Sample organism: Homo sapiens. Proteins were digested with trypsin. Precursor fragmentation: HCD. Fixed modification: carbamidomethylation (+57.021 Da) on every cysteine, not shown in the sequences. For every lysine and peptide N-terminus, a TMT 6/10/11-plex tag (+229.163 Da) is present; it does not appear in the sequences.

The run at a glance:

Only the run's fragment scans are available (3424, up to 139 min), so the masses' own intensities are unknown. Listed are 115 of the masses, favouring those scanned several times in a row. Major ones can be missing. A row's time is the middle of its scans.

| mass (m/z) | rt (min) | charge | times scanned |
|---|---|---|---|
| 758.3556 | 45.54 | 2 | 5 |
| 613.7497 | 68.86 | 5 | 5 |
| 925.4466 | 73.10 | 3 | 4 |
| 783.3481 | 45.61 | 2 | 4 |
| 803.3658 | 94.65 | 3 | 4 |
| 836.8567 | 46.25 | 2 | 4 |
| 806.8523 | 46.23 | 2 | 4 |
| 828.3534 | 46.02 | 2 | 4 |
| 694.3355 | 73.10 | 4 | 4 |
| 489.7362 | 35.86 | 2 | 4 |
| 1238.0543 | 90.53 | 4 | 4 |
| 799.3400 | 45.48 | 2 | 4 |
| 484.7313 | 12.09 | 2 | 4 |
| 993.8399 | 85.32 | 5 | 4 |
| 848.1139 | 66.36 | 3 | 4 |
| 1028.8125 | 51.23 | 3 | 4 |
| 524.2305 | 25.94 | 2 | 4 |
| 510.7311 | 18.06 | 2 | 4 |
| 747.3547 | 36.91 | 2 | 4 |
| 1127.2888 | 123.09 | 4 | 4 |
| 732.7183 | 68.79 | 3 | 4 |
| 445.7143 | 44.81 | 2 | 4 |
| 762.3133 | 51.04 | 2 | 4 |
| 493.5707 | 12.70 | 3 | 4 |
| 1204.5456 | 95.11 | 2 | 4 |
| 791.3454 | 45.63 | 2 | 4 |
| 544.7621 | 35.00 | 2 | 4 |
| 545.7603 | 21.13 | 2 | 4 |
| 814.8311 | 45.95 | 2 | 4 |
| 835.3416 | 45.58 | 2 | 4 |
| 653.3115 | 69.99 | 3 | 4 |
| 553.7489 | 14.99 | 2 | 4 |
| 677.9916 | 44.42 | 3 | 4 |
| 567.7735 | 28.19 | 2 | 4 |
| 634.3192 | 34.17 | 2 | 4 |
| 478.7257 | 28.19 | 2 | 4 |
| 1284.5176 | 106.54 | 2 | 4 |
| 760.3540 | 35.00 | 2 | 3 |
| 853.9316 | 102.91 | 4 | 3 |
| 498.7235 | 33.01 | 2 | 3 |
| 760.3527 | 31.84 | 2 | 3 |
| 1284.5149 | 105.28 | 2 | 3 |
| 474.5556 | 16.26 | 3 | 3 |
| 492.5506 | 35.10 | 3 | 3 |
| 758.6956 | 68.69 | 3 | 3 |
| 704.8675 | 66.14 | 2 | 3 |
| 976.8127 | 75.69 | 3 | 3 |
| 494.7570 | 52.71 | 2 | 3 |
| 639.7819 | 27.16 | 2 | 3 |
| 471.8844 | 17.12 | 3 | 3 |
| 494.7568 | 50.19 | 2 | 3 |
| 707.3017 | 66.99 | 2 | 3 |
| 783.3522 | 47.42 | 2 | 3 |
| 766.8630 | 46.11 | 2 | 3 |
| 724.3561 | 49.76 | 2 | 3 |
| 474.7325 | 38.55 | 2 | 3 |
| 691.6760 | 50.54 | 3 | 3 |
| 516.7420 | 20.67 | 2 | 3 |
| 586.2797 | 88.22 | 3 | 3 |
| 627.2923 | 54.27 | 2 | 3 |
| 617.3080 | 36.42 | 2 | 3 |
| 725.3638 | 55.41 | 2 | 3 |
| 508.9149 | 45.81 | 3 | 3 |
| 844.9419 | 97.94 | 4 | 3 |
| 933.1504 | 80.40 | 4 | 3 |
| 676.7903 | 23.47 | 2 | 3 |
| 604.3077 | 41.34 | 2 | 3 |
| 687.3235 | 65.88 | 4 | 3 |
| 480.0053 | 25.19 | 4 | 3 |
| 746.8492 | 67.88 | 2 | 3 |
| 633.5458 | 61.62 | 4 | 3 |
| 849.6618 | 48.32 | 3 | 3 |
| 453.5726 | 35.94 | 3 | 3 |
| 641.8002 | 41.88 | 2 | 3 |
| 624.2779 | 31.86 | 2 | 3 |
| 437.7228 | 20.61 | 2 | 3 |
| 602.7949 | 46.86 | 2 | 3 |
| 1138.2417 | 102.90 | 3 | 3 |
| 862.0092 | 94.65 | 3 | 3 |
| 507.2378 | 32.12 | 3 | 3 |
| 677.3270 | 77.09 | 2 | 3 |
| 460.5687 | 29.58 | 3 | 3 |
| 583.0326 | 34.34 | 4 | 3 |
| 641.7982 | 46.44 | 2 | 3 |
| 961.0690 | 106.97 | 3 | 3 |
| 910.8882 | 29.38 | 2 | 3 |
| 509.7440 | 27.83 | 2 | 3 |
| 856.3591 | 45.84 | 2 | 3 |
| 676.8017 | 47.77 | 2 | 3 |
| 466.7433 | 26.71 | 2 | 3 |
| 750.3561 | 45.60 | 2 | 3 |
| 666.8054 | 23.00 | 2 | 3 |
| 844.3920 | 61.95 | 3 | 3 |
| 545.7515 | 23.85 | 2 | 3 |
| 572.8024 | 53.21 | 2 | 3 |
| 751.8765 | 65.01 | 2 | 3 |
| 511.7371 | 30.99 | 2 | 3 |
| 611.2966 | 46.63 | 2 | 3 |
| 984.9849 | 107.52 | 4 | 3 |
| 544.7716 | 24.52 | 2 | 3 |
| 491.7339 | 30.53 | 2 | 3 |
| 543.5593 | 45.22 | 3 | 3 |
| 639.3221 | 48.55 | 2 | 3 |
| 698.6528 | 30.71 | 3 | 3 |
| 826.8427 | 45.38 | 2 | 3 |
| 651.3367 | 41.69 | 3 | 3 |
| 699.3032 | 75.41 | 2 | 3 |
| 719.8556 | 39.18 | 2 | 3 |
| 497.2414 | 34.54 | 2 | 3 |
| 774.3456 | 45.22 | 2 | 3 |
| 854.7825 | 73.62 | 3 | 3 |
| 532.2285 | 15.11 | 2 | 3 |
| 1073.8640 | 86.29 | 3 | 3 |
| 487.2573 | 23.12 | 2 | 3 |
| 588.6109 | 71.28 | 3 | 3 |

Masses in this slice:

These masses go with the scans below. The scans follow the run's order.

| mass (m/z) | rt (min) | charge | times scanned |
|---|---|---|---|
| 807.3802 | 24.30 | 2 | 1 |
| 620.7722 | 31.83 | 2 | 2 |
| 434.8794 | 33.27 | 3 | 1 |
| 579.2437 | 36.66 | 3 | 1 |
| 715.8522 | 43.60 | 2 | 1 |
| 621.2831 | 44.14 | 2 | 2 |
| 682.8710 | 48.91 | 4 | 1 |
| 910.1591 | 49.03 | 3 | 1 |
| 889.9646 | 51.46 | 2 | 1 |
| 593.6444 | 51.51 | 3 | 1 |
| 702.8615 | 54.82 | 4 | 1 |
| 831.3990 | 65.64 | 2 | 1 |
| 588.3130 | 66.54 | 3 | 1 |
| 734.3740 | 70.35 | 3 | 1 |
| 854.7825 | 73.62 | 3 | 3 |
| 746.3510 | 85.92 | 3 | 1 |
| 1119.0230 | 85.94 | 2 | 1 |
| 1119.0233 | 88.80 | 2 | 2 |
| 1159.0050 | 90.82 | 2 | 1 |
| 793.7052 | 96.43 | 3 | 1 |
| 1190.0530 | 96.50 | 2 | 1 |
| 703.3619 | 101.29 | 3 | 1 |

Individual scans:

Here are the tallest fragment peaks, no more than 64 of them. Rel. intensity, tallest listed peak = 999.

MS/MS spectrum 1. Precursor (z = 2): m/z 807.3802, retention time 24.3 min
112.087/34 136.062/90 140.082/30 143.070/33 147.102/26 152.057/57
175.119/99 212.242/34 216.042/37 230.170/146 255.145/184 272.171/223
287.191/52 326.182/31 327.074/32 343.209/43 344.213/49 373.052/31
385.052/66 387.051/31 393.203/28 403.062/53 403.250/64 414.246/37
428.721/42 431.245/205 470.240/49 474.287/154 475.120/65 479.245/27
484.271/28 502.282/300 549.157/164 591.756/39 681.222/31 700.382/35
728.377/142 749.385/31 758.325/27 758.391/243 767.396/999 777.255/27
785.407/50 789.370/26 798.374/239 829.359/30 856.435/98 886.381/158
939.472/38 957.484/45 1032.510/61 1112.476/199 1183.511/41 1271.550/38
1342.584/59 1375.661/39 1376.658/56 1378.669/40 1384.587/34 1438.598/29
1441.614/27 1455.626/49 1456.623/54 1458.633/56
Best hit: GGSAPEGATY[+79.9663]AAPR
Probability: 99%
Assignments: 175.119 = y1, 272.171 = y2, 343.209 = y3, 414.246 = y4, 758.325 = y6, 829.359 = y7, 886.381 = y8, 1112.476 = y10, 1183.511 = y11, 287.191 = b1, 344.213 = b2, 431.245 = b3, 502.282 = b4, 728.377 = b6, 856.435 = b8, 957.484 = b9, 1271.550 = b11, 1342.584 = b12, 255.145 = y2-NH3, 326.182 = y3-NH3, 484.271 = b4-H2O, 939.472 = b9-H2O, 403.250 = a3, 474.287 = a4, 700.382 = a6, 758.391 = precursor-H3PO4++, 798.374 = precursor-H2O++, 112.087 = imm(R-NH3), 216.042 = imm(Y(ph)), 230.170 = tag ion

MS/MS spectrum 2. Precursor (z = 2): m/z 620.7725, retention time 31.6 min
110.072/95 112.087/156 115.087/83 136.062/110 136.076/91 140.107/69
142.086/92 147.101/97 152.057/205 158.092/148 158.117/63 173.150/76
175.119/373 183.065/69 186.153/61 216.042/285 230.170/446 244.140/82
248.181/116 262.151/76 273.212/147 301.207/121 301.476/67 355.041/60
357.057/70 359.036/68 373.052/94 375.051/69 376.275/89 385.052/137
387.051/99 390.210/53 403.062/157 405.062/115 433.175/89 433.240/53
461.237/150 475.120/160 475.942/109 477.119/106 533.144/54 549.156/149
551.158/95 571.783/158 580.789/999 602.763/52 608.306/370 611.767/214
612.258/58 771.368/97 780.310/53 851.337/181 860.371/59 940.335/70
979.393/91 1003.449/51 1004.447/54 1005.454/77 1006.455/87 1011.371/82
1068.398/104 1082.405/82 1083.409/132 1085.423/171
Best hit: ACFY[+79.9663]QSR
Probability: 99%
Assignments: 175.119 = y1, 262.151 = y2, 390.210 = y3, 780.310 = y5, 940.335 = y6, 301.207 = b1, 461.237 = b2, 608.306 = b3, 851.337 = b4, 979.393 = b5, 158.092 = y1-NH3, 244.140 = y2-H2O, 273.212 = a1, 433.240 = a2, 571.783 = precursor-H3PO4++, 611.767 = precursor-H2O++, 612.258 = precursor-NH3++, 112.087 = imm(R-NH3), 136.076 = imm(Y), 216.042 = imm(Y(ph)), 230.170 = tag ion

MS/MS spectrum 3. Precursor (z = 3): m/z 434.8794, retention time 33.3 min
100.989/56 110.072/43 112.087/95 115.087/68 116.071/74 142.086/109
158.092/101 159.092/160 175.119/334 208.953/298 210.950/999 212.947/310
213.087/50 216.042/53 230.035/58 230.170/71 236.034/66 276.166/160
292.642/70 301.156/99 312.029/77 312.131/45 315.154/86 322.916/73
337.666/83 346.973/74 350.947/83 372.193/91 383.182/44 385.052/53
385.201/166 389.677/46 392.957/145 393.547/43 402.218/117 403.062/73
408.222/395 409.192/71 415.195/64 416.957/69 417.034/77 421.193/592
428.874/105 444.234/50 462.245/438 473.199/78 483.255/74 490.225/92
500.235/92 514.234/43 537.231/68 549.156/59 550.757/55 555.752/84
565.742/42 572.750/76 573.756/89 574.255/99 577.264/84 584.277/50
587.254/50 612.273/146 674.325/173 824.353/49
Best hit: Y[+79.9663]RPDWTR
Probability: 99%
Assignments: 175.119 = y1, 276.166 = y2, 462.245 = y3, 674.325 = y5, 337.666 = y5++, 473.199 = b1, 315.154 = b2++, 421.193 = b4++, 514.234 = b5++, 158.092 = y1-NH3, 444.234 = y3-H2O, 612.273 = b2-NH3, 824.353 = b4-NH3, 555.752 = b6-H2O++, 402.218 = precursor-H3PO4+++, 428.874 = precursor-H2O+++, 112.087 = imm(R-NH3), 159.092 = imm(W), 216.042 = imm(Y(ph)), 230.170 = tag ion

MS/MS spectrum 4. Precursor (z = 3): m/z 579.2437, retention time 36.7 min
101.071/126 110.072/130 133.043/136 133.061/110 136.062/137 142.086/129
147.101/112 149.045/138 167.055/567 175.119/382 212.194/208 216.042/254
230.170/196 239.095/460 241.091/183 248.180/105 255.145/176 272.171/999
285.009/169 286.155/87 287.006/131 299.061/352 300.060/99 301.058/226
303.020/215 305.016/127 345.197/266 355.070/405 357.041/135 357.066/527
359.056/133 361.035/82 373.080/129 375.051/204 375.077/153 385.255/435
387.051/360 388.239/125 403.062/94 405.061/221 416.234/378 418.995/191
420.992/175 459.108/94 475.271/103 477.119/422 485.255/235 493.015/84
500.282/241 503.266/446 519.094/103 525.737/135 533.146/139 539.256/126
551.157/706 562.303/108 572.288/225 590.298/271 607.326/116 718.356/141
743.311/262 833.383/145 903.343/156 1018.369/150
Best hit: DASSQDCY[+79.9663]DIPR
Probability: 99%
Assignments: 175.119 = y1, 272.171 = y2, 385.255 = y3, 500.282 = y4, 743.311 = y5, 903.343 = y6, 1018.369 = y7, 345.197 = b1, 416.234 = b2, 503.266 = b3, 590.298 = b4, 718.356 = b5, 833.383 = b6, 255.145 = y2-NH3, 485.255 = b3-H2O, 572.288 = b4-H2O, 388.239 = a2, 475.271 = a3, 562.303 = a4, 519.094 = int. DCY[+79.9663], 101.071 = imm(Q), 133.043 = imm(C(cam)), 216.042 = imm(Y(ph)), 230.170 = tag ion

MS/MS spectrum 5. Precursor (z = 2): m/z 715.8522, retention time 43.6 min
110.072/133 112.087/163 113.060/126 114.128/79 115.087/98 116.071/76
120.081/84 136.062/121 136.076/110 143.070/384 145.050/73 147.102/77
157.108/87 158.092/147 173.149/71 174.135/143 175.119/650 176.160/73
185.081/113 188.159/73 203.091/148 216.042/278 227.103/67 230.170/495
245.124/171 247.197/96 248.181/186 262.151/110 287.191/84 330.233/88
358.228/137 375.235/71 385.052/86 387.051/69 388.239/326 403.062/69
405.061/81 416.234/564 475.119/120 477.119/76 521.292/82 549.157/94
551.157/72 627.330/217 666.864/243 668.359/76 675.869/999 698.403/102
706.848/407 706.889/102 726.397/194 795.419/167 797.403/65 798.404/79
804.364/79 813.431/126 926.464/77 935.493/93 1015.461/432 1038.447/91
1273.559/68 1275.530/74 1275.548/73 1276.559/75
Best hit: no reliable match

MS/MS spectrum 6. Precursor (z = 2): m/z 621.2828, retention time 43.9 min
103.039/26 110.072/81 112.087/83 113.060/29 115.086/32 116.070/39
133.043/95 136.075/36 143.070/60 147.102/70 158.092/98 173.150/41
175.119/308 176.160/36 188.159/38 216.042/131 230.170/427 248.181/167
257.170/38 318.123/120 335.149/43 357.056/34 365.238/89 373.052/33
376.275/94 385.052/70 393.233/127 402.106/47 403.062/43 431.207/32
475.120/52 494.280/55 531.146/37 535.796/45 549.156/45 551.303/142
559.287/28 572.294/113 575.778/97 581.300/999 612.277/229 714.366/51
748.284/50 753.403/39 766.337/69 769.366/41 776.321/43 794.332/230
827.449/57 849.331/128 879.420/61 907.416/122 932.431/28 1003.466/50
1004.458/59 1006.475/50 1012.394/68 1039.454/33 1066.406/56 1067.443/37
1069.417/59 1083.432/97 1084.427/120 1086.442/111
Best hit: YTGY[+79.9663]LCR
Probability: 99%
Assignments: 175.119 = y1, 335.149 = y2, 748.284 = y5, 849.331 = y6, 393.233 = b1, 494.280 = b2, 551.303 = b3, 794.332 = b4, 907.416 = b5, 1067.443 = b6, 158.092 = y1-NH3, 318.123 = y2-NH3, 431.207 = y3-NH3, 776.321 = b4-H2O, 365.238 = a1, 766.337 = a4, 879.420 = a5, 1039.454 = a6, 572.294 = precursor-H3PO4++, 612.277 = precursor-H2O++, 402.106 = int. TGY[+79.9663], 112.087 = imm(R-NH3), 133.043 = imm(C(cam)), 136.075 = imm(Y), 216.042 = imm(Y(ph)), 230.170 = tag ion

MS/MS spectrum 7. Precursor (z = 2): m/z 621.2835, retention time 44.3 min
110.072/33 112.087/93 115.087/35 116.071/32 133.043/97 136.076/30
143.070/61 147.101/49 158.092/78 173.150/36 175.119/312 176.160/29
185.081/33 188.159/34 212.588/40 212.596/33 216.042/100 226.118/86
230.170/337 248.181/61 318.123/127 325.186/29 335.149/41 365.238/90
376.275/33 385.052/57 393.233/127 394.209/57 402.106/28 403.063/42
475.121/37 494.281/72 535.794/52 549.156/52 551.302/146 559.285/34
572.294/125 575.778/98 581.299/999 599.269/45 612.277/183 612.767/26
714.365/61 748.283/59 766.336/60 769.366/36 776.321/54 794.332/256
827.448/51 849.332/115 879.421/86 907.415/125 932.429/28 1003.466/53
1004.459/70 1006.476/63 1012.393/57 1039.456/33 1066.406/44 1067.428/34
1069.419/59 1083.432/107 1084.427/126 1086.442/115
Same precursor as scan 6 and at about the same time. Recurring here: that scan's b2, b3, b4, b5, y1, y2, y5 and y6.
Best hit: YTGY[+79.9663]LCR
Probability: 99%
Assignments: 175.119 = y1, 335.149 = y2, 748.283 = y5, 849.332 = y6, 393.233 = b1, 494.281 = b2, 551.302 = b3, 794.332 = b4, 907.415 = b5, 158.092 = y1-NH3, 318.123 = y2-NH3, 776.321 = b4-H2O, 365.238 = a1, 766.336 = a4, 879.421 = a5, 572.294 = precursor-H3PO4++, 612.277 = precursor-H2O++, 612.767 = precursor-NH3++, 402.106 = int. TGY[+79.9663], 112.087 = imm(R-NH3), 133.043 = imm(C(cam)), 136.076 = imm(Y), 216.042 = imm(Y(ph)), 230.170 = tag ion

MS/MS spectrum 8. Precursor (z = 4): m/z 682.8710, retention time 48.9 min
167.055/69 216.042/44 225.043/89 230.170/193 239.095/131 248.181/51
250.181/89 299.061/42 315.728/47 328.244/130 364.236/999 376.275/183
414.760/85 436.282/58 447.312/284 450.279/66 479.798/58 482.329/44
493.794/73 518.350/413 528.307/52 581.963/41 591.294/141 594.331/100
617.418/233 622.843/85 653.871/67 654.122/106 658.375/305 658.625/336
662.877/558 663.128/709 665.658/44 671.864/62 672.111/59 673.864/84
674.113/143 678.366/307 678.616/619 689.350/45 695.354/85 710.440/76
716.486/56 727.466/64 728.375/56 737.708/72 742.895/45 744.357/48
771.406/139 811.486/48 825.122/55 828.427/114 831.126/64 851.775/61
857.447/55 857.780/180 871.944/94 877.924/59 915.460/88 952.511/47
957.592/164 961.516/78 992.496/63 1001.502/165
Best hit: LRLDTASSNGY[+79.9663]QRPGSVVAAK
Probability: 99%
Assignments: 376.275 = y1, 447.312 = y2, 518.350 = y3, 617.418 = y4, 716.486 = y5, 957.592 = y8, 742.895 = y11++, 771.406 = y12++, 828.427 = y13++, 871.944 = y14++, 915.460 = y15++, 1001.502 = y17++, 250.181 = b2++, 727.466 = b4, 364.236 = b4++, 414.760 = b5++, 450.279 = b6++, 493.794 = b7++, 594.331 = b9++, 622.843 = b10++, 744.357 = b11++, 591.294 = b13+++, 737.708 = b18+++, 992.496 = y17-H2O++, 482.329 = b2-NH3, 710.440 = b4-NH3, 811.486 = b5-NH3, 528.307 = b8-H2O++, 877.924 = b13-NH3++, 658.375 = precursor-H3PO4++++, 678.366 = precursor-H2O++++, 678.616 = precursor-NH3++++, 216.042 = imm(Y(ph)), 230.170 = tag ion, 658.625 = precursor-H3PO4++++ isotope

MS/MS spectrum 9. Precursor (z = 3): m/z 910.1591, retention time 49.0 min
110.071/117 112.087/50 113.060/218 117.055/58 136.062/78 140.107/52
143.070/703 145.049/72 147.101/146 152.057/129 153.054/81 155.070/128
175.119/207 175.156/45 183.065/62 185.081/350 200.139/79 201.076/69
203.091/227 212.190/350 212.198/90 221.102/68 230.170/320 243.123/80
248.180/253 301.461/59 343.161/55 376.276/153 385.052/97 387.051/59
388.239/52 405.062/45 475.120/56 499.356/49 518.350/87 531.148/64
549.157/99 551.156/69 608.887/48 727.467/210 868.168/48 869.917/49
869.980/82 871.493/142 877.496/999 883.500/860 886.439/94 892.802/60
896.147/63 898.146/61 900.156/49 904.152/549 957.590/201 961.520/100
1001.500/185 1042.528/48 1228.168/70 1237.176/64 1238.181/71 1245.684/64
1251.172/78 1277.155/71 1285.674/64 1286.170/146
Same neutral mass as scan 8, in a different charge state and at about the same time. Shared peaks include that scan's b4, y1, y3, y8 and y17++.
Best hit: LRLDTASSNGY[+79.9663]QRPGSVVAAK
Probability: 80%
Assignments: 376.276 = y1, 518.350 = y3, 957.590 = y8, 1001.500 = y17++, 499.356 = b2, 727.467 = b4, 886.439 = b13++, 877.496 = precursor-H3PO4+++, 904.152 = precursor-H2O+++, 112.087 = imm(R-NH3), 230.170 = tag ion

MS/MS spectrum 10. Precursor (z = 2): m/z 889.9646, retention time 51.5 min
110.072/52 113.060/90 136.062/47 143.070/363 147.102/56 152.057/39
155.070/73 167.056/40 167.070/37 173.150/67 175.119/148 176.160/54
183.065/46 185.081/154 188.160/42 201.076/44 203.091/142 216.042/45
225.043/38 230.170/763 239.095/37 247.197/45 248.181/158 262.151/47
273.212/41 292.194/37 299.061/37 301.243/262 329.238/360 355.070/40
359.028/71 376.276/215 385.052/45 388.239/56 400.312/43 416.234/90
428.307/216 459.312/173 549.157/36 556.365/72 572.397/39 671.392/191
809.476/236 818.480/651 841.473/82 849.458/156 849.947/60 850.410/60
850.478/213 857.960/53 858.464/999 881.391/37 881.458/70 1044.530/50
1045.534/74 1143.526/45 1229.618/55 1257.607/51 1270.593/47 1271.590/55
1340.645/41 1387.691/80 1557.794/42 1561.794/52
Best hit: VVQDTY[+79.9663]QIM[+15.9949]K
Probability: 65%
Not ruled out: VVQDT[+79.9663]YQIM[+15.9949]K (30%)
Same sequence; the site is what is uncertain.
Assignments (first sequence): 376.276 = y1, 329.238 = b1, 428.307 = b2, 556.365 = b3, 671.392 = b4, 1143.526 = b7, 459.312 = y2-CH4SO, 572.397 = y3-CH4SO, 1044.530 = y6-CH4SO, 301.243 = a1, 400.312 = a2, 857.960 = precursor-CH4SO++, 216.042 = imm(Y(ph)), 230.170 = tag ion

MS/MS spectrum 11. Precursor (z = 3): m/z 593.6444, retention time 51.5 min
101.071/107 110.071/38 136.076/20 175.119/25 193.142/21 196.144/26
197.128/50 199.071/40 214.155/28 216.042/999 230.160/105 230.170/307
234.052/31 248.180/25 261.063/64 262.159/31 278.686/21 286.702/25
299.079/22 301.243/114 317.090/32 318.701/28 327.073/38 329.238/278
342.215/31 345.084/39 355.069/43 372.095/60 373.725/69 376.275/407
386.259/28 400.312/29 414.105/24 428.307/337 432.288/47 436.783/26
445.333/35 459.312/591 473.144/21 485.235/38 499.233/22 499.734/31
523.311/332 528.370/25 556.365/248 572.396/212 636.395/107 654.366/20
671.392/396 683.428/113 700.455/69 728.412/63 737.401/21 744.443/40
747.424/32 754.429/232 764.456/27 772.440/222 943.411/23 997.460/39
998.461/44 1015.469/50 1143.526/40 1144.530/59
Best hit: VVQDTY[+79.9663]QIM[+15.9949]K
Probability: 99%
Assignments: 376.275 = y1, 523.311 = y2, 262.159 = y2++, 636.395 = y3, 318.701 = y3++, 764.456 = y4, 329.238 = b1, 428.307 = b2, 556.365 = b3, 671.392 = b4, 772.440 = b5, 1015.469 = b6, 1143.526 = b7, 459.312 = y2-CH4SO, 230.160 = y2-CH4SO++, 572.396 = y3-CH4SO, 286.702 = y3-CH4SO++, 700.455 = y4-CH4SO, 747.424 = y4-NH3, 654.366 = b4-NH3, 754.429 = b5-H2O, 997.460 = b6-H2O, 301.243 = a1, 400.312 = a2, 528.370 = a3, 744.443 = a5, 317.090 = int. TY[+79.9663]-CO, 327.073 = int. TY[+79.9663]-H2O, 345.084 = int. TY[+79.9663], 372.095 = int. Y[+79.9663]Q, 473.144 = int. TY[+79.9663]Q, 101.071 = imm(Q), 136.076 = imm(Y), 216.042 = imm(Y(ph)), 230.170 = tag ion, 998.461 = b6-H2O isotope

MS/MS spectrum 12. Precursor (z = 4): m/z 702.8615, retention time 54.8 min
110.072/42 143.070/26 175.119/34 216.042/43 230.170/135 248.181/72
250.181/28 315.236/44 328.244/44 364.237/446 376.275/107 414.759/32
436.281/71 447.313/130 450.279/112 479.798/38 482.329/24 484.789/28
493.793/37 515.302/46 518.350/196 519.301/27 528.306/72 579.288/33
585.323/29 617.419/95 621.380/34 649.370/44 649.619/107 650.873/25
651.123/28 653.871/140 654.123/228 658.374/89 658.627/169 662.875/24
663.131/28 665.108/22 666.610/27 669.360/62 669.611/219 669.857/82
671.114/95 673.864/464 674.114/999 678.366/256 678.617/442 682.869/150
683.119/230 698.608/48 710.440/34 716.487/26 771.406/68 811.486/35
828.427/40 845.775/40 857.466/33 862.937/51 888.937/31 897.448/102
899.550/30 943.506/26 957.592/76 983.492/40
Compared with scan 8, the neutral mass is about 79.96 Da heavier. Recurring here: scan 8's y1, y2, y3, y4, y5, y8, y12++ and y13++.
Best hit: LRLDTASS[+79.9663]NGY[+79.9663]QRPGSVVAAK
Probability: 60%
Not ruled out: LRLDTAS[+79.9663]SNGY[+79.9663]QRPGSVVAAK (35%)
Same sequence; the site is what is uncertain.
Assignments (first sequence): 376.275 = y1, 447.313 = y2, 518.350 = y3, 617.419 = y4, 716.487 = y5, 957.592 = y8, 621.380 = y10++, 771.406 = y12++, 828.427 = y13++, 250.181 = b2++, 364.237 = b4++, 414.759 = b5++, 899.550 = b6, 450.279 = b6++, 493.793 = b7++, 862.937 = y14-H3PO4++, 482.329 = b2-NH3, 710.440 = b4-NH3, 811.486 = b5-NH3, 484.789 = b7-H2O++, 528.306 = b8-H3PO4++, 585.323 = b9-H3PO4++, 678.366 = precursor-H3PO4++++, 698.608 = precursor-NH3++++, 216.042 = imm(Y(ph)), 230.170 = tag ion, 678.617 = precursor-H3PO4++++ isotope

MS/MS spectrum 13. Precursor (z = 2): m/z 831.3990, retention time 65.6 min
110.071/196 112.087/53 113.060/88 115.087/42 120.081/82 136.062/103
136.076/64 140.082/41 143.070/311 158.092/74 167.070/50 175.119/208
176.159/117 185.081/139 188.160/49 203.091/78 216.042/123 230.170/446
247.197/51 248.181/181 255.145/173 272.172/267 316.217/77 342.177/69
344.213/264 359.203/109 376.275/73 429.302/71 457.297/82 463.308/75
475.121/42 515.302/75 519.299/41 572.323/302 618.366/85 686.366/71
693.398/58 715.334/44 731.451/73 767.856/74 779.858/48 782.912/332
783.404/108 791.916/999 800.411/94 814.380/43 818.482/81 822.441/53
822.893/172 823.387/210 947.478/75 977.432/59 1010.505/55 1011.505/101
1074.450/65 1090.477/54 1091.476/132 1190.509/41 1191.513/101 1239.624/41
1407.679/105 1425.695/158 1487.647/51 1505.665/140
Best hit: NLDNGGFY[+79.9663]ISPR
Probability: 99%
Assignments: 175.119 = y1, 272.172 = y2, 359.203 = y3, 1090.477 = y9, 344.213 = b1, 457.297 = b2, 572.323 = b3, 686.366 = b4, 800.411 = b6, 947.478 = b7, 1190.509 = b8, 158.092 = y1-NH3, 255.145 = y2-NH3, 342.177 = y3-NH3, 316.217 = a1, 429.302 = a2, 112.087 = imm(R-NH3), 120.081 = imm(F), 136.076 = imm(Y), 216.042 = imm(Y(ph)), 230.170 = tag ion

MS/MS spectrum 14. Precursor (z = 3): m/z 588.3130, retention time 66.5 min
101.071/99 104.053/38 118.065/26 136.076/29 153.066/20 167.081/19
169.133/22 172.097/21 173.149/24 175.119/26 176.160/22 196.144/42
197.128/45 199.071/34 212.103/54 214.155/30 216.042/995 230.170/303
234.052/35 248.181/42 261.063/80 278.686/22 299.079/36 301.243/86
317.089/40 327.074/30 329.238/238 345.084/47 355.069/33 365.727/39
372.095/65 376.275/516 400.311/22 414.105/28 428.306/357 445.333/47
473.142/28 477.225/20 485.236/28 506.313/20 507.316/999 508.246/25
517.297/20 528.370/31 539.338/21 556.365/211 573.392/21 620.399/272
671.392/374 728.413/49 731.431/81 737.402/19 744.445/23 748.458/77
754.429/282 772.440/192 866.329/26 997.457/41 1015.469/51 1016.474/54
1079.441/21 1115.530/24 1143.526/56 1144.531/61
Compared with scan 11, the neutral mass is about 15.99 Da lighter. Shared peaks include that scan's b1, b2, b3, b4, b5, b6, b7 and y1. Moved by the same mass: scan 11's y2 to 507.316, y3 to 620.399, y4 to 748.458.
Best hit: VVQDTY[+79.9663]QIMK
Probability: 99%
Assignments: 376.275 = y1, 507.316 = y2, 620.399 = y3, 748.458 = y4, 329.238 = b1, 428.306 = b2, 556.365 = b3, 671.392 = b4, 772.440 = b5, 1015.469 = b6, 1143.526 = b7, 731.431 = y4-NH3, 539.338 = b3-NH3, 754.429 = b5-H2O, 997.457 = b6-H2O, 301.243 = a1, 400.311 = a2, 528.370 = a3, 744.445 = a5, 1115.530 = a7, 317.089 = int. TY[+79.9663]-CO, 327.074 = int. TY[+79.9663]-H2O, 345.084 = int. TY[+79.9663], 372.095 = int. Y[+79.9663]Q, 473.142 = int. TY[+79.9663]Q, 101.071 = imm(Q), 104.053 = imm(M), 136.076 = imm(Y), 216.042 = imm(Y(ph)), 230.170 = tag ion, 1016.474 = b6 isotope, 1144.531 = b7 isotope

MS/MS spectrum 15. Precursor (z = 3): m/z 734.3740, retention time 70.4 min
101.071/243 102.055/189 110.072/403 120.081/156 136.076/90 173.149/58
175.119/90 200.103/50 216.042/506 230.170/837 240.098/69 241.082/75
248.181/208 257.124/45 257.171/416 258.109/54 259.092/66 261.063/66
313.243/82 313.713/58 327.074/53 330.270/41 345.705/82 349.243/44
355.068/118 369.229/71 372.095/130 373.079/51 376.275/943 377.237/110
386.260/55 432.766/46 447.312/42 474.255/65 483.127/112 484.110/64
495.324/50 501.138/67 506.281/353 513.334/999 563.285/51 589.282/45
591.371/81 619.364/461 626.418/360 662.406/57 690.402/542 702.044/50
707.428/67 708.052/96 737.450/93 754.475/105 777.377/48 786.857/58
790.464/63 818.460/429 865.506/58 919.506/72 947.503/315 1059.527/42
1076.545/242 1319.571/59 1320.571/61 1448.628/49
Best hit: FELAQEEY[+79.9663]QQLHK
Probability: 99%
Assignments: 376.275 = y1, 513.334 = y2, 257.171 = y2++, 626.418 = y3, 313.713 = y3++, 754.475 = y4, 563.285 = y6++, 377.237 = b1, 506.281 = b2, 619.364 = b3, 690.402 = b4, 818.460 = b5, 947.503 = b6, 1076.545 = b7, 1319.571 = b8, 495.324 = y2-H2O, 737.450 = y4-NH3, 369.229 = y4-NH3++, 865.506 = y5-NH3, 1059.527 = b7-NH3, 349.243 = a1, 591.371 = a3, 662.406 = a4, 790.464 = a5, 919.506 = a6, 200.103 = int. AQ, 240.098 = int. QE-H2O, 241.082 = int. EE-H2O, 257.124 = int. QQ, 258.109 = int. QE, 259.092 = int. EE, 355.068 = int. EY[+79.9663]-H2O, 372.095 = int. Y[+79.9663]Q, 373.079 = int. EY[+79.9663], 483.127 = int. EY[+79.9663]Q-H2O, 501.138 = int. EY[+79.9663]Q, 101.071 = imm(Q), 102.055 = imm(E), 110.072 = imm(H), 120.081 = imm(F), 136.076 = imm(Y), 216.042 = imm(Y(ph)), 230.170 = tag ion, 1320.571 = b8 isotope

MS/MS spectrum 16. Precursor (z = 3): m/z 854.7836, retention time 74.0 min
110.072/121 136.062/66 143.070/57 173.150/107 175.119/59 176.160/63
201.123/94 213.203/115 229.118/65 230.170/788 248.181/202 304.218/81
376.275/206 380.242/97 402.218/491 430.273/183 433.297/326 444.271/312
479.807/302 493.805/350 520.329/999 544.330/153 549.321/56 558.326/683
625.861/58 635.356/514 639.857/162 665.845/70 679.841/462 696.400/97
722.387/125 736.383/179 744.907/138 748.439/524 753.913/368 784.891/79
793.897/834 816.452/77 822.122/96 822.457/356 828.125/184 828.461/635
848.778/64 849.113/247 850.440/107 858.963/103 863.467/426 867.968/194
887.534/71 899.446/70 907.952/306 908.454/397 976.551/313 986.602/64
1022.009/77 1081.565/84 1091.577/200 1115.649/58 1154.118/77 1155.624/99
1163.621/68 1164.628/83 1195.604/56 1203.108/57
Best hit: GDKQVEY[+79.9663]LDLDLDSGK
Probability: 99%
Assignments: 376.275 = y1, 433.297 = y2, 520.329 = y3, 635.356 = y4, 748.439 = y5, 863.467 = y6, 976.551 = y7, 1091.577 = y8, 402.218 = b2, 380.242 = b3++, 887.534 = b4, 444.271 = b4++, 986.602 = b5, 493.805 = b5++, 1115.649 = b6, 558.326 = b6++, 679.841 = b7++, 736.383 = b8++, 793.897 = b9++, 850.440 = b10++, 907.952 = b11++, 1022.009 = b13++, 549.321 = b6-H2O++, 784.891 = b9-H2O++, 899.446 = b11-NH3++, 822.122 = precursor-H3PO4+++, 848.778 = precursor-H2O+++, 849.113 = precursor-NH3+++, 201.123 = int. VE-CO, 229.118 = int. VE, 230.170 = tag ion, 908.454 = b11++ isotope

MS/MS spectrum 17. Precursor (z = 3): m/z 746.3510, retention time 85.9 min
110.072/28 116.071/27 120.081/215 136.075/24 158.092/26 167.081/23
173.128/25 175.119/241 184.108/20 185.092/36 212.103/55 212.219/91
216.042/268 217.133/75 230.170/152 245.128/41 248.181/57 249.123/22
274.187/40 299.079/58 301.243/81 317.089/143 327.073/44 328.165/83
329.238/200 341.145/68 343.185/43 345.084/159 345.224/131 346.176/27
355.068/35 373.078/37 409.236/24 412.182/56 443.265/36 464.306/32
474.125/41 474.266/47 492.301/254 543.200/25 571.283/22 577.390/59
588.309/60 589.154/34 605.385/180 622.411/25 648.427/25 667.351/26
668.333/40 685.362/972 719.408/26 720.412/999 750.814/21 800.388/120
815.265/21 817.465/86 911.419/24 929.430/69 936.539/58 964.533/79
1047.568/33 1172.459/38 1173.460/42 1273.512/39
Best hit: VYIDPFTY[+79.9663]EDPNEAVR
Probability: 98%
Assignments: 175.119 = y1, 274.187 = y2, 345.224 = y3, 474.266 = y4, 588.309 = y5, 685.362 = y6, 343.185 = y6++, 800.388 = y7, 929.430 = y8, 1172.459 = y9, 1273.512 = y10, 329.238 = b1, 492.301 = b2, 605.385 = b3, 720.412 = b4, 817.465 = b5, 964.533 = b6, 158.092 = y1-NH3, 571.283 = y5-NH3, 667.351 = y6-H2O, 668.333 = y6-NH3, 911.419 = y8-H2O, 1047.568 = b7-H2O, 301.243 = a1, 464.306 = a2, 577.390 = a3, 936.539 = a6, 184.108 = int. PN-CO, 212.103 = int. PN, 217.133 = int. PF-CO, 245.128 = int. PF, 249.123 = int. FT, 317.089 = int. TY[+79.9663]-CO, 327.073 = int. TY[+79.9663]-H2O, 328.165 = int. PFT-H2O, 341.145 = int. PNE, 345.084 = int. TY[+79.9663], 346.176 = int. PFT, 355.068 = int. Y[+79.9663]E-H2O, 373.078 = int. Y[+79.9663]E, 412.182 = int. PNEA, 474.125 = int. TY[+79.9663]E, 589.154 = int. TY[+79.9663]ED, 120.081 = imm(F), 136.075 = imm(Y), 216.042 = imm(Y(ph)), 230.170 = tag ion, 1173.460 = y9 isotope

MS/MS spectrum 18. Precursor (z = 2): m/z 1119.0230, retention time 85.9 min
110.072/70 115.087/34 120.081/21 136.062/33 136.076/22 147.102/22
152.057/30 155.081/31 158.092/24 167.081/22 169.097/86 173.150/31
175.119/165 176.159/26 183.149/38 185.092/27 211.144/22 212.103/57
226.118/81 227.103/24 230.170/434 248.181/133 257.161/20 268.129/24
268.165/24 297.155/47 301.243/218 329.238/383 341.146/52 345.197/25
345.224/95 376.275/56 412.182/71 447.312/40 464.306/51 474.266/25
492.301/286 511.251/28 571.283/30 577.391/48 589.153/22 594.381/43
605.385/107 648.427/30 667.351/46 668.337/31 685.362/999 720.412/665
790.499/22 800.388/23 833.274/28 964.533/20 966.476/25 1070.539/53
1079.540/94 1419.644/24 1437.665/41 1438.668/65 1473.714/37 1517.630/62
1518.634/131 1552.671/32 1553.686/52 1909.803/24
Same neutral mass as scan 17, at another charge and at about the same time. The peaks in common include that scan's b3, b4, b6, y1, y3, y4, y6 and y7.
Best hit: VYIDPFTY[+79.9663]EDPNEAVR
Probability: 90%
Not ruled out: VYIDPFT[+79.9663]YEDPNEAVR (10%)
Same sequence; the site is what is uncertain.
Assignments (first sequence): 175.119 = y1, 345.224 = y3, 474.266 = y4, 685.362 = y6, 800.388 = y7, 1517.630 = y12, 329.238 = b1, 492.301 = b2, 605.385 = b3, 720.412 = b4, 964.533 = b6, 1437.665 = b9, 1552.671 = b10, 158.092 = y1-NH3, 257.161 = y2-NH3, 571.283 = y5-NH3, 667.351 = y6-H2O, 668.337 = y6-NH3, 1419.644 = b9-H2O, 301.243 = a1, 464.306 = a2, 577.391 = a3, 212.103 = int. PN, 341.146 = int. PNE, 412.182 = int. PNEA, 511.251 = int. PNEAV, 589.153 = int. TY[+79.9663]ED, 833.274 = int. PFTY[+79.9663]ED, 120.081 = imm(F), 136.076 = imm(Y), 230.170 = tag ion, 1438.668 = b9 isotope, 1553.686 = b10 isotope

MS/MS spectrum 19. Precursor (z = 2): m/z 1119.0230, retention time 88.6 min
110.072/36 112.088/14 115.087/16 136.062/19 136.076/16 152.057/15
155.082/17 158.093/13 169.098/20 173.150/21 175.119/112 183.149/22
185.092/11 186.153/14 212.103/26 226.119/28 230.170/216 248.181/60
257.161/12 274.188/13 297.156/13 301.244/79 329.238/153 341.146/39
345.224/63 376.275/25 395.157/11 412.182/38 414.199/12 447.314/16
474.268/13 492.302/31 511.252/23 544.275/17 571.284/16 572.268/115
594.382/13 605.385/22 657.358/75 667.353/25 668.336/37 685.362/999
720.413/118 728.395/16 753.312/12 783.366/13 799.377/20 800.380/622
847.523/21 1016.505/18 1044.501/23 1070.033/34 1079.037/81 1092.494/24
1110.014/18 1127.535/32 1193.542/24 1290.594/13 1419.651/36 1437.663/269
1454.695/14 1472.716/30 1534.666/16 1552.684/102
The same precursor as scan 18, but 3 min later. A modification may sit on another residue here, which would move the fragments between the two sites. Recurring here: that scan's b1, b9, b10, y1, y3 and y4.
Best hit: VY[+79.9663]IDPFTYEDPNEAVR
Probability: 98%
Assignments: 175.119 = y1, 274.188 = y2, 345.224 = y3, 474.268 = y4, 1092.494 = y9, 1193.542 = y10, 329.238 = b1, 572.268 = b2, 800.380 = b4, 1044.501 = b6, 1437.663 = b9, 1552.684 = b10, 158.093 = y1-NH3, 257.161 = y2-NH3, 571.284 = y5-NH3, 668.336 = y6-NH3, 783.366 = y7-NH3, 1127.535 = b7-H2O, 1290.594 = b8-H2O, 1419.651 = b9-H2O, 1534.666 = b10-H2O, 301.244 = a1, 544.275 = a2, 657.358 = a3, 1016.505 = a6, 1070.033 = precursor-H3PO4++, 1110.014 = precursor-H2O++, 212.103 = int. PN, 341.146 = int. PNE, 412.182 = int. PNEA, 414.199 = int. NEAV, 511.252 = int. PNEAV, 753.312 = int. PFTYED, 112.088 = imm(R-NH3), 136.076 = imm(Y), 230.170 = tag ion

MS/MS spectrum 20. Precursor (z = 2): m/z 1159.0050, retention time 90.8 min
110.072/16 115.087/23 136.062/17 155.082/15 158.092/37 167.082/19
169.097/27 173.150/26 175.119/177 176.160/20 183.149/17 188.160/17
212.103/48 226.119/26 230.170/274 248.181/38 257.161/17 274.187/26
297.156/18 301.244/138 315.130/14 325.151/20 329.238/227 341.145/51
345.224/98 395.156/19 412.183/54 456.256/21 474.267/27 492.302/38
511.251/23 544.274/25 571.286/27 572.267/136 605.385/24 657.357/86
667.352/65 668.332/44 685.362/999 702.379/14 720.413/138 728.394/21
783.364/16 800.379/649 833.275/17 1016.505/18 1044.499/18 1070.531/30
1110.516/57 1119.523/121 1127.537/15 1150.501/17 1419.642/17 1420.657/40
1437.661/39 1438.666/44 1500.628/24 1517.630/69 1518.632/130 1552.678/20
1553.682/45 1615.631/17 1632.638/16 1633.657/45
Best hit: VY[+79.9663]IDPFTY[+79.9663]EDPNEAVR
Probability: 50%
Not ruled out: VYIDPFT[+79.9663]Y[+79.9663]EDPNEAVR (25%); VY[+79.9663]IDPFT[+79.9663]YEDPNEAVR (20%)
Same sequence; the site is what is uncertain.
Assignments (first sequence): 175.119 = y1, 274.187 = y2, 345.224 = y3, 474.267 = y4, 329.238 = b1, 572.267 = b2, 800.379 = b4, 1044.499 = b6, 1517.630 = b9, 1632.638 = b10, 158.092 = y1-NH3, 257.161 = y2-NH3, 456.256 = y4-H2O, 571.286 = y5-NH3, 668.332 = y6-NH3, 783.364 = y7-NH3, 1615.631 = y13-NH3, 1127.537 = b7-H2O, 301.244 = a1, 544.274 = a2, 657.357 = a3, 1016.505 = a6, 1150.501 = precursor-NH3++, 212.103 = int. PN, 315.130 = int. NEA, 341.145 = int. PNE, 412.183 = int. PNEA, 511.251 = int. PNEAV, 833.275 = int. PFTY[+79.9663]ED, 230.170 = tag ion

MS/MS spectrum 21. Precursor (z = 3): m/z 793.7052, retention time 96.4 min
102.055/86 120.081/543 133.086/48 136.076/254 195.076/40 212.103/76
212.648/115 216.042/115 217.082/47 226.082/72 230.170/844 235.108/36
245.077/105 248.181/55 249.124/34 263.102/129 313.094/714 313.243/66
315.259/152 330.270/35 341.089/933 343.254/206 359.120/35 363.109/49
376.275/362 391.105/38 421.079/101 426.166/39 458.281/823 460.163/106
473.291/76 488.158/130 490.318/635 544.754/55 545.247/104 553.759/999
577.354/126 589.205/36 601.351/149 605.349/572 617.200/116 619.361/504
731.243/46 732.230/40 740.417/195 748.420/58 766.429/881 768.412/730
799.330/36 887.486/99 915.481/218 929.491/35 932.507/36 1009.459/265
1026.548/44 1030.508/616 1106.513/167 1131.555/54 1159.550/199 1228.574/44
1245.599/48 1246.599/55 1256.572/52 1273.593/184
Best hit: IDFYFDENPY[+79.9663]FENK
Probability: 99%
Assignments: 376.275 = y1, 490.318 = y2, 619.361 = y3, 766.429 = y4, 1009.459 = y5, 1106.513 = y6, 553.759 = y6++, 343.254 = b1, 458.281 = b2, 605.349 = b3, 768.412 = b4, 915.481 = b5, 1030.508 = b6, 1159.550 = b7, 1273.593 = b8, 473.291 = y2-NH3, 601.351 = y3-H2O, 748.420 = y4-H2O, 544.754 = y6-H2O++, 545.247 = y6-NH3++, 1256.572 = b8-NH3, 315.259 = a1, 577.354 = a3, 740.417 = a4, 887.486 = a5, 1131.555 = a7, 1245.599 = a8, 212.103 = int. NP, 217.082 = int. DE-CO, 235.108 = int. DF-CO, 245.077 = int. DE, 263.102 = int. DF, 313.094 = int. PY[+79.9663]-CO, 341.089 = int. PY[+79.9663], 359.120 = int. DEN, 363.109 = int. Y[+79.9663]F-CO, 391.105 = int. Y[+79.9663]F, 426.166 = int. DFY, 488.158 = int. PY[+79.9663]F, 617.200 = int. PY[+79.9663]FE, 731.243 = int. PY[+79.9663]FEN, 102.055 = imm(E), 120.081 = imm(F), 136.076 = imm(Y), 216.042 = imm(Y(ph)), 230.170 = tag ion, 1246.599 = a8 isotope

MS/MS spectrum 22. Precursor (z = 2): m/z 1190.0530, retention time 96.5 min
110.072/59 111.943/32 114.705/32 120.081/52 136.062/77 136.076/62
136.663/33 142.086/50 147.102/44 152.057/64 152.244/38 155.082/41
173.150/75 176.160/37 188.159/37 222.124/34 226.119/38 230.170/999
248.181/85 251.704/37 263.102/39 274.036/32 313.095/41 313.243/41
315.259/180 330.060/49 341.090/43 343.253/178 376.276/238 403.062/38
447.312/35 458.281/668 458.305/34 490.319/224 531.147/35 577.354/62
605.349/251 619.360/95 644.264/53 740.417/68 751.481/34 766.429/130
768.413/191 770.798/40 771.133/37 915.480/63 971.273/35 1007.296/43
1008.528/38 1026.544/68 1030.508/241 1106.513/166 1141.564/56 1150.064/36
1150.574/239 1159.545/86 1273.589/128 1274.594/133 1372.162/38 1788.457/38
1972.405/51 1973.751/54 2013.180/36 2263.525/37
The same neutral mass as scan 21, at another charge and at about the same time. Recurring here: that scan's b6, b7, b8, y1, y2, y3, y4 and y6.
Best hit: IDFYFDENPY[+79.9663]FENK
Probability: 99%
Assignments: 376.276 = y1, 490.319 = y2, 619.360 = y3, 766.429 = y4, 1106.513 = y6, 343.253 = b1, 458.281 = b2, 605.349 = b3, 768.413 = b4, 915.480 = b5, 1030.508 = b6, 1159.545 = b7, 1273.589 = b8, 315.259 = a1, 577.354 = a3, 740.417 = a4, 263.102 = int. DF, 313.095 = int. PY[+79.9663]-CO, 341.090 = int. PY[+79.9663], 120.081 = imm(F), 136.076 = imm(Y), 230.170 = tag ion, 1274.594 = b8 isotope

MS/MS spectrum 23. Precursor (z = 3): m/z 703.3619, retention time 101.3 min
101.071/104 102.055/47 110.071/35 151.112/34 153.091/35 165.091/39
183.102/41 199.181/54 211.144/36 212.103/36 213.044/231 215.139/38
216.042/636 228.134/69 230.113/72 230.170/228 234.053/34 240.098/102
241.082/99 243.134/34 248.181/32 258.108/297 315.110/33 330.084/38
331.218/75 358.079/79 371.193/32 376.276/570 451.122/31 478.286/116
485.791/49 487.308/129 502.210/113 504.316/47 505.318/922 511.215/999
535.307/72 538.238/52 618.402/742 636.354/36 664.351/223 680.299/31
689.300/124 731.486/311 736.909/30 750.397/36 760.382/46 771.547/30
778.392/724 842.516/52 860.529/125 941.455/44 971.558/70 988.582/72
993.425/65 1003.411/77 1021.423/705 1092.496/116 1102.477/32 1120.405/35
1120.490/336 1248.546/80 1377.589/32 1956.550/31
Best hit: TFGENY[+79.9663]VQELLEK
Probability: 99%
Assignments: 376.276 = y1, 505.318 = y2, 618.402 = y3, 731.486 = y4, 860.529 = y5, 988.582 = y6, 331.218 = b1, 478.286 = b2, 535.307 = b3, 664.351 = b4, 778.392 = b5, 1021.423 = b6, 1120.490 = b7, 1248.546 = b8, 1377.589 = b9, 487.308 = y2-H2O, 842.516 = y5-H2O, 971.558 = y6-NH3, 485.791 = y6-H2O++, 760.382 = b5-H2O, 1003.411 = b6-H2O, 1102.477 = b7-H2O, 636.354 = a4, 750.397 = a5, 993.425 = a6, 1092.496 = a7, 215.139 = int. EL-CO, 228.134 = int. VQ, 230.113 = int. QE-CO, 240.098 = int. QE-H2O, 243.134 = int. EL, 258.108 = int. QE, 330.084 = int. NY[+79.9663]-CO, 358.079 = int. NY[+79.9663], 371.193 = int. QEL, 101.071 = imm(Q), 102.055 = imm(E), 216.042 = imm(Y(ph)), 230.170 = tag ion

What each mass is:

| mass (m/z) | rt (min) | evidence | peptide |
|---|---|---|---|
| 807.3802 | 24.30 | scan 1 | GGSAPEGATY[+79.9663]AAPR |
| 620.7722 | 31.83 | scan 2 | ACFY[+79.9663]QSR |
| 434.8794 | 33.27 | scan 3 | Y[+79.9663]RPDWTR |
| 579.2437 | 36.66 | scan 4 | DASSQDCY[+79.9663]DIPR |
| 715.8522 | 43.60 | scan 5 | not assigned |
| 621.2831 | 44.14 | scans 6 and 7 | YTGY[+79.9663]LCR |
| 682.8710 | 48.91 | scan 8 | LRLDTASSNGY[+79.9663]QRPGSVVAAK |
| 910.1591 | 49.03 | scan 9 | LRLDTASSNGY[+79.9663]QRPGSVVAAK (uncertain) |
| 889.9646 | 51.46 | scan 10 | VVQDTY[+79.9663]QIM[+15.9949]K (site uncertain) |
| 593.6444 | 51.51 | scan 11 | VVQDTY[+79.9663]QIM[+15.9949]K |
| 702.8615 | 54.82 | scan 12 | LRLDTASS[+79.9663]NGY[+79.9663]QRPGSVVAAK (site uncertain) |
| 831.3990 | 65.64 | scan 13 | NLDNGGFY[+79.9663]ISPR |
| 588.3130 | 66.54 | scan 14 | VVQDTY[+79.9663]QIMK |
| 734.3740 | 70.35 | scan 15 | FELAQEEY[+79.9663]QQLHK |
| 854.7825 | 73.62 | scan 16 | GDKQVEY[+79.9663]LDLDLDSGK |
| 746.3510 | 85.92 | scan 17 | VYIDPFTY[+79.9663]EDPNEAVR |
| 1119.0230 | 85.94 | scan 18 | VYIDPFTY[+79.9663]EDPNEAVR (site uncertain) |
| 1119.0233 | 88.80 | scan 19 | VY[+79.9663]IDPFTYEDPNEAVR |
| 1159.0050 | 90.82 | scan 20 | VY[+79.9663]IDPFTY[+79.9663]EDPNEAVR (site uncertain) |
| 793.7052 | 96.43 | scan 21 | IDFYFDENPY[+79.9663]FENK |
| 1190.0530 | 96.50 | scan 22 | IDFYFDENPY[+79.9663]FENK |
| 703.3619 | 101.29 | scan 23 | TFGENY[+79.9663]VQELLEK |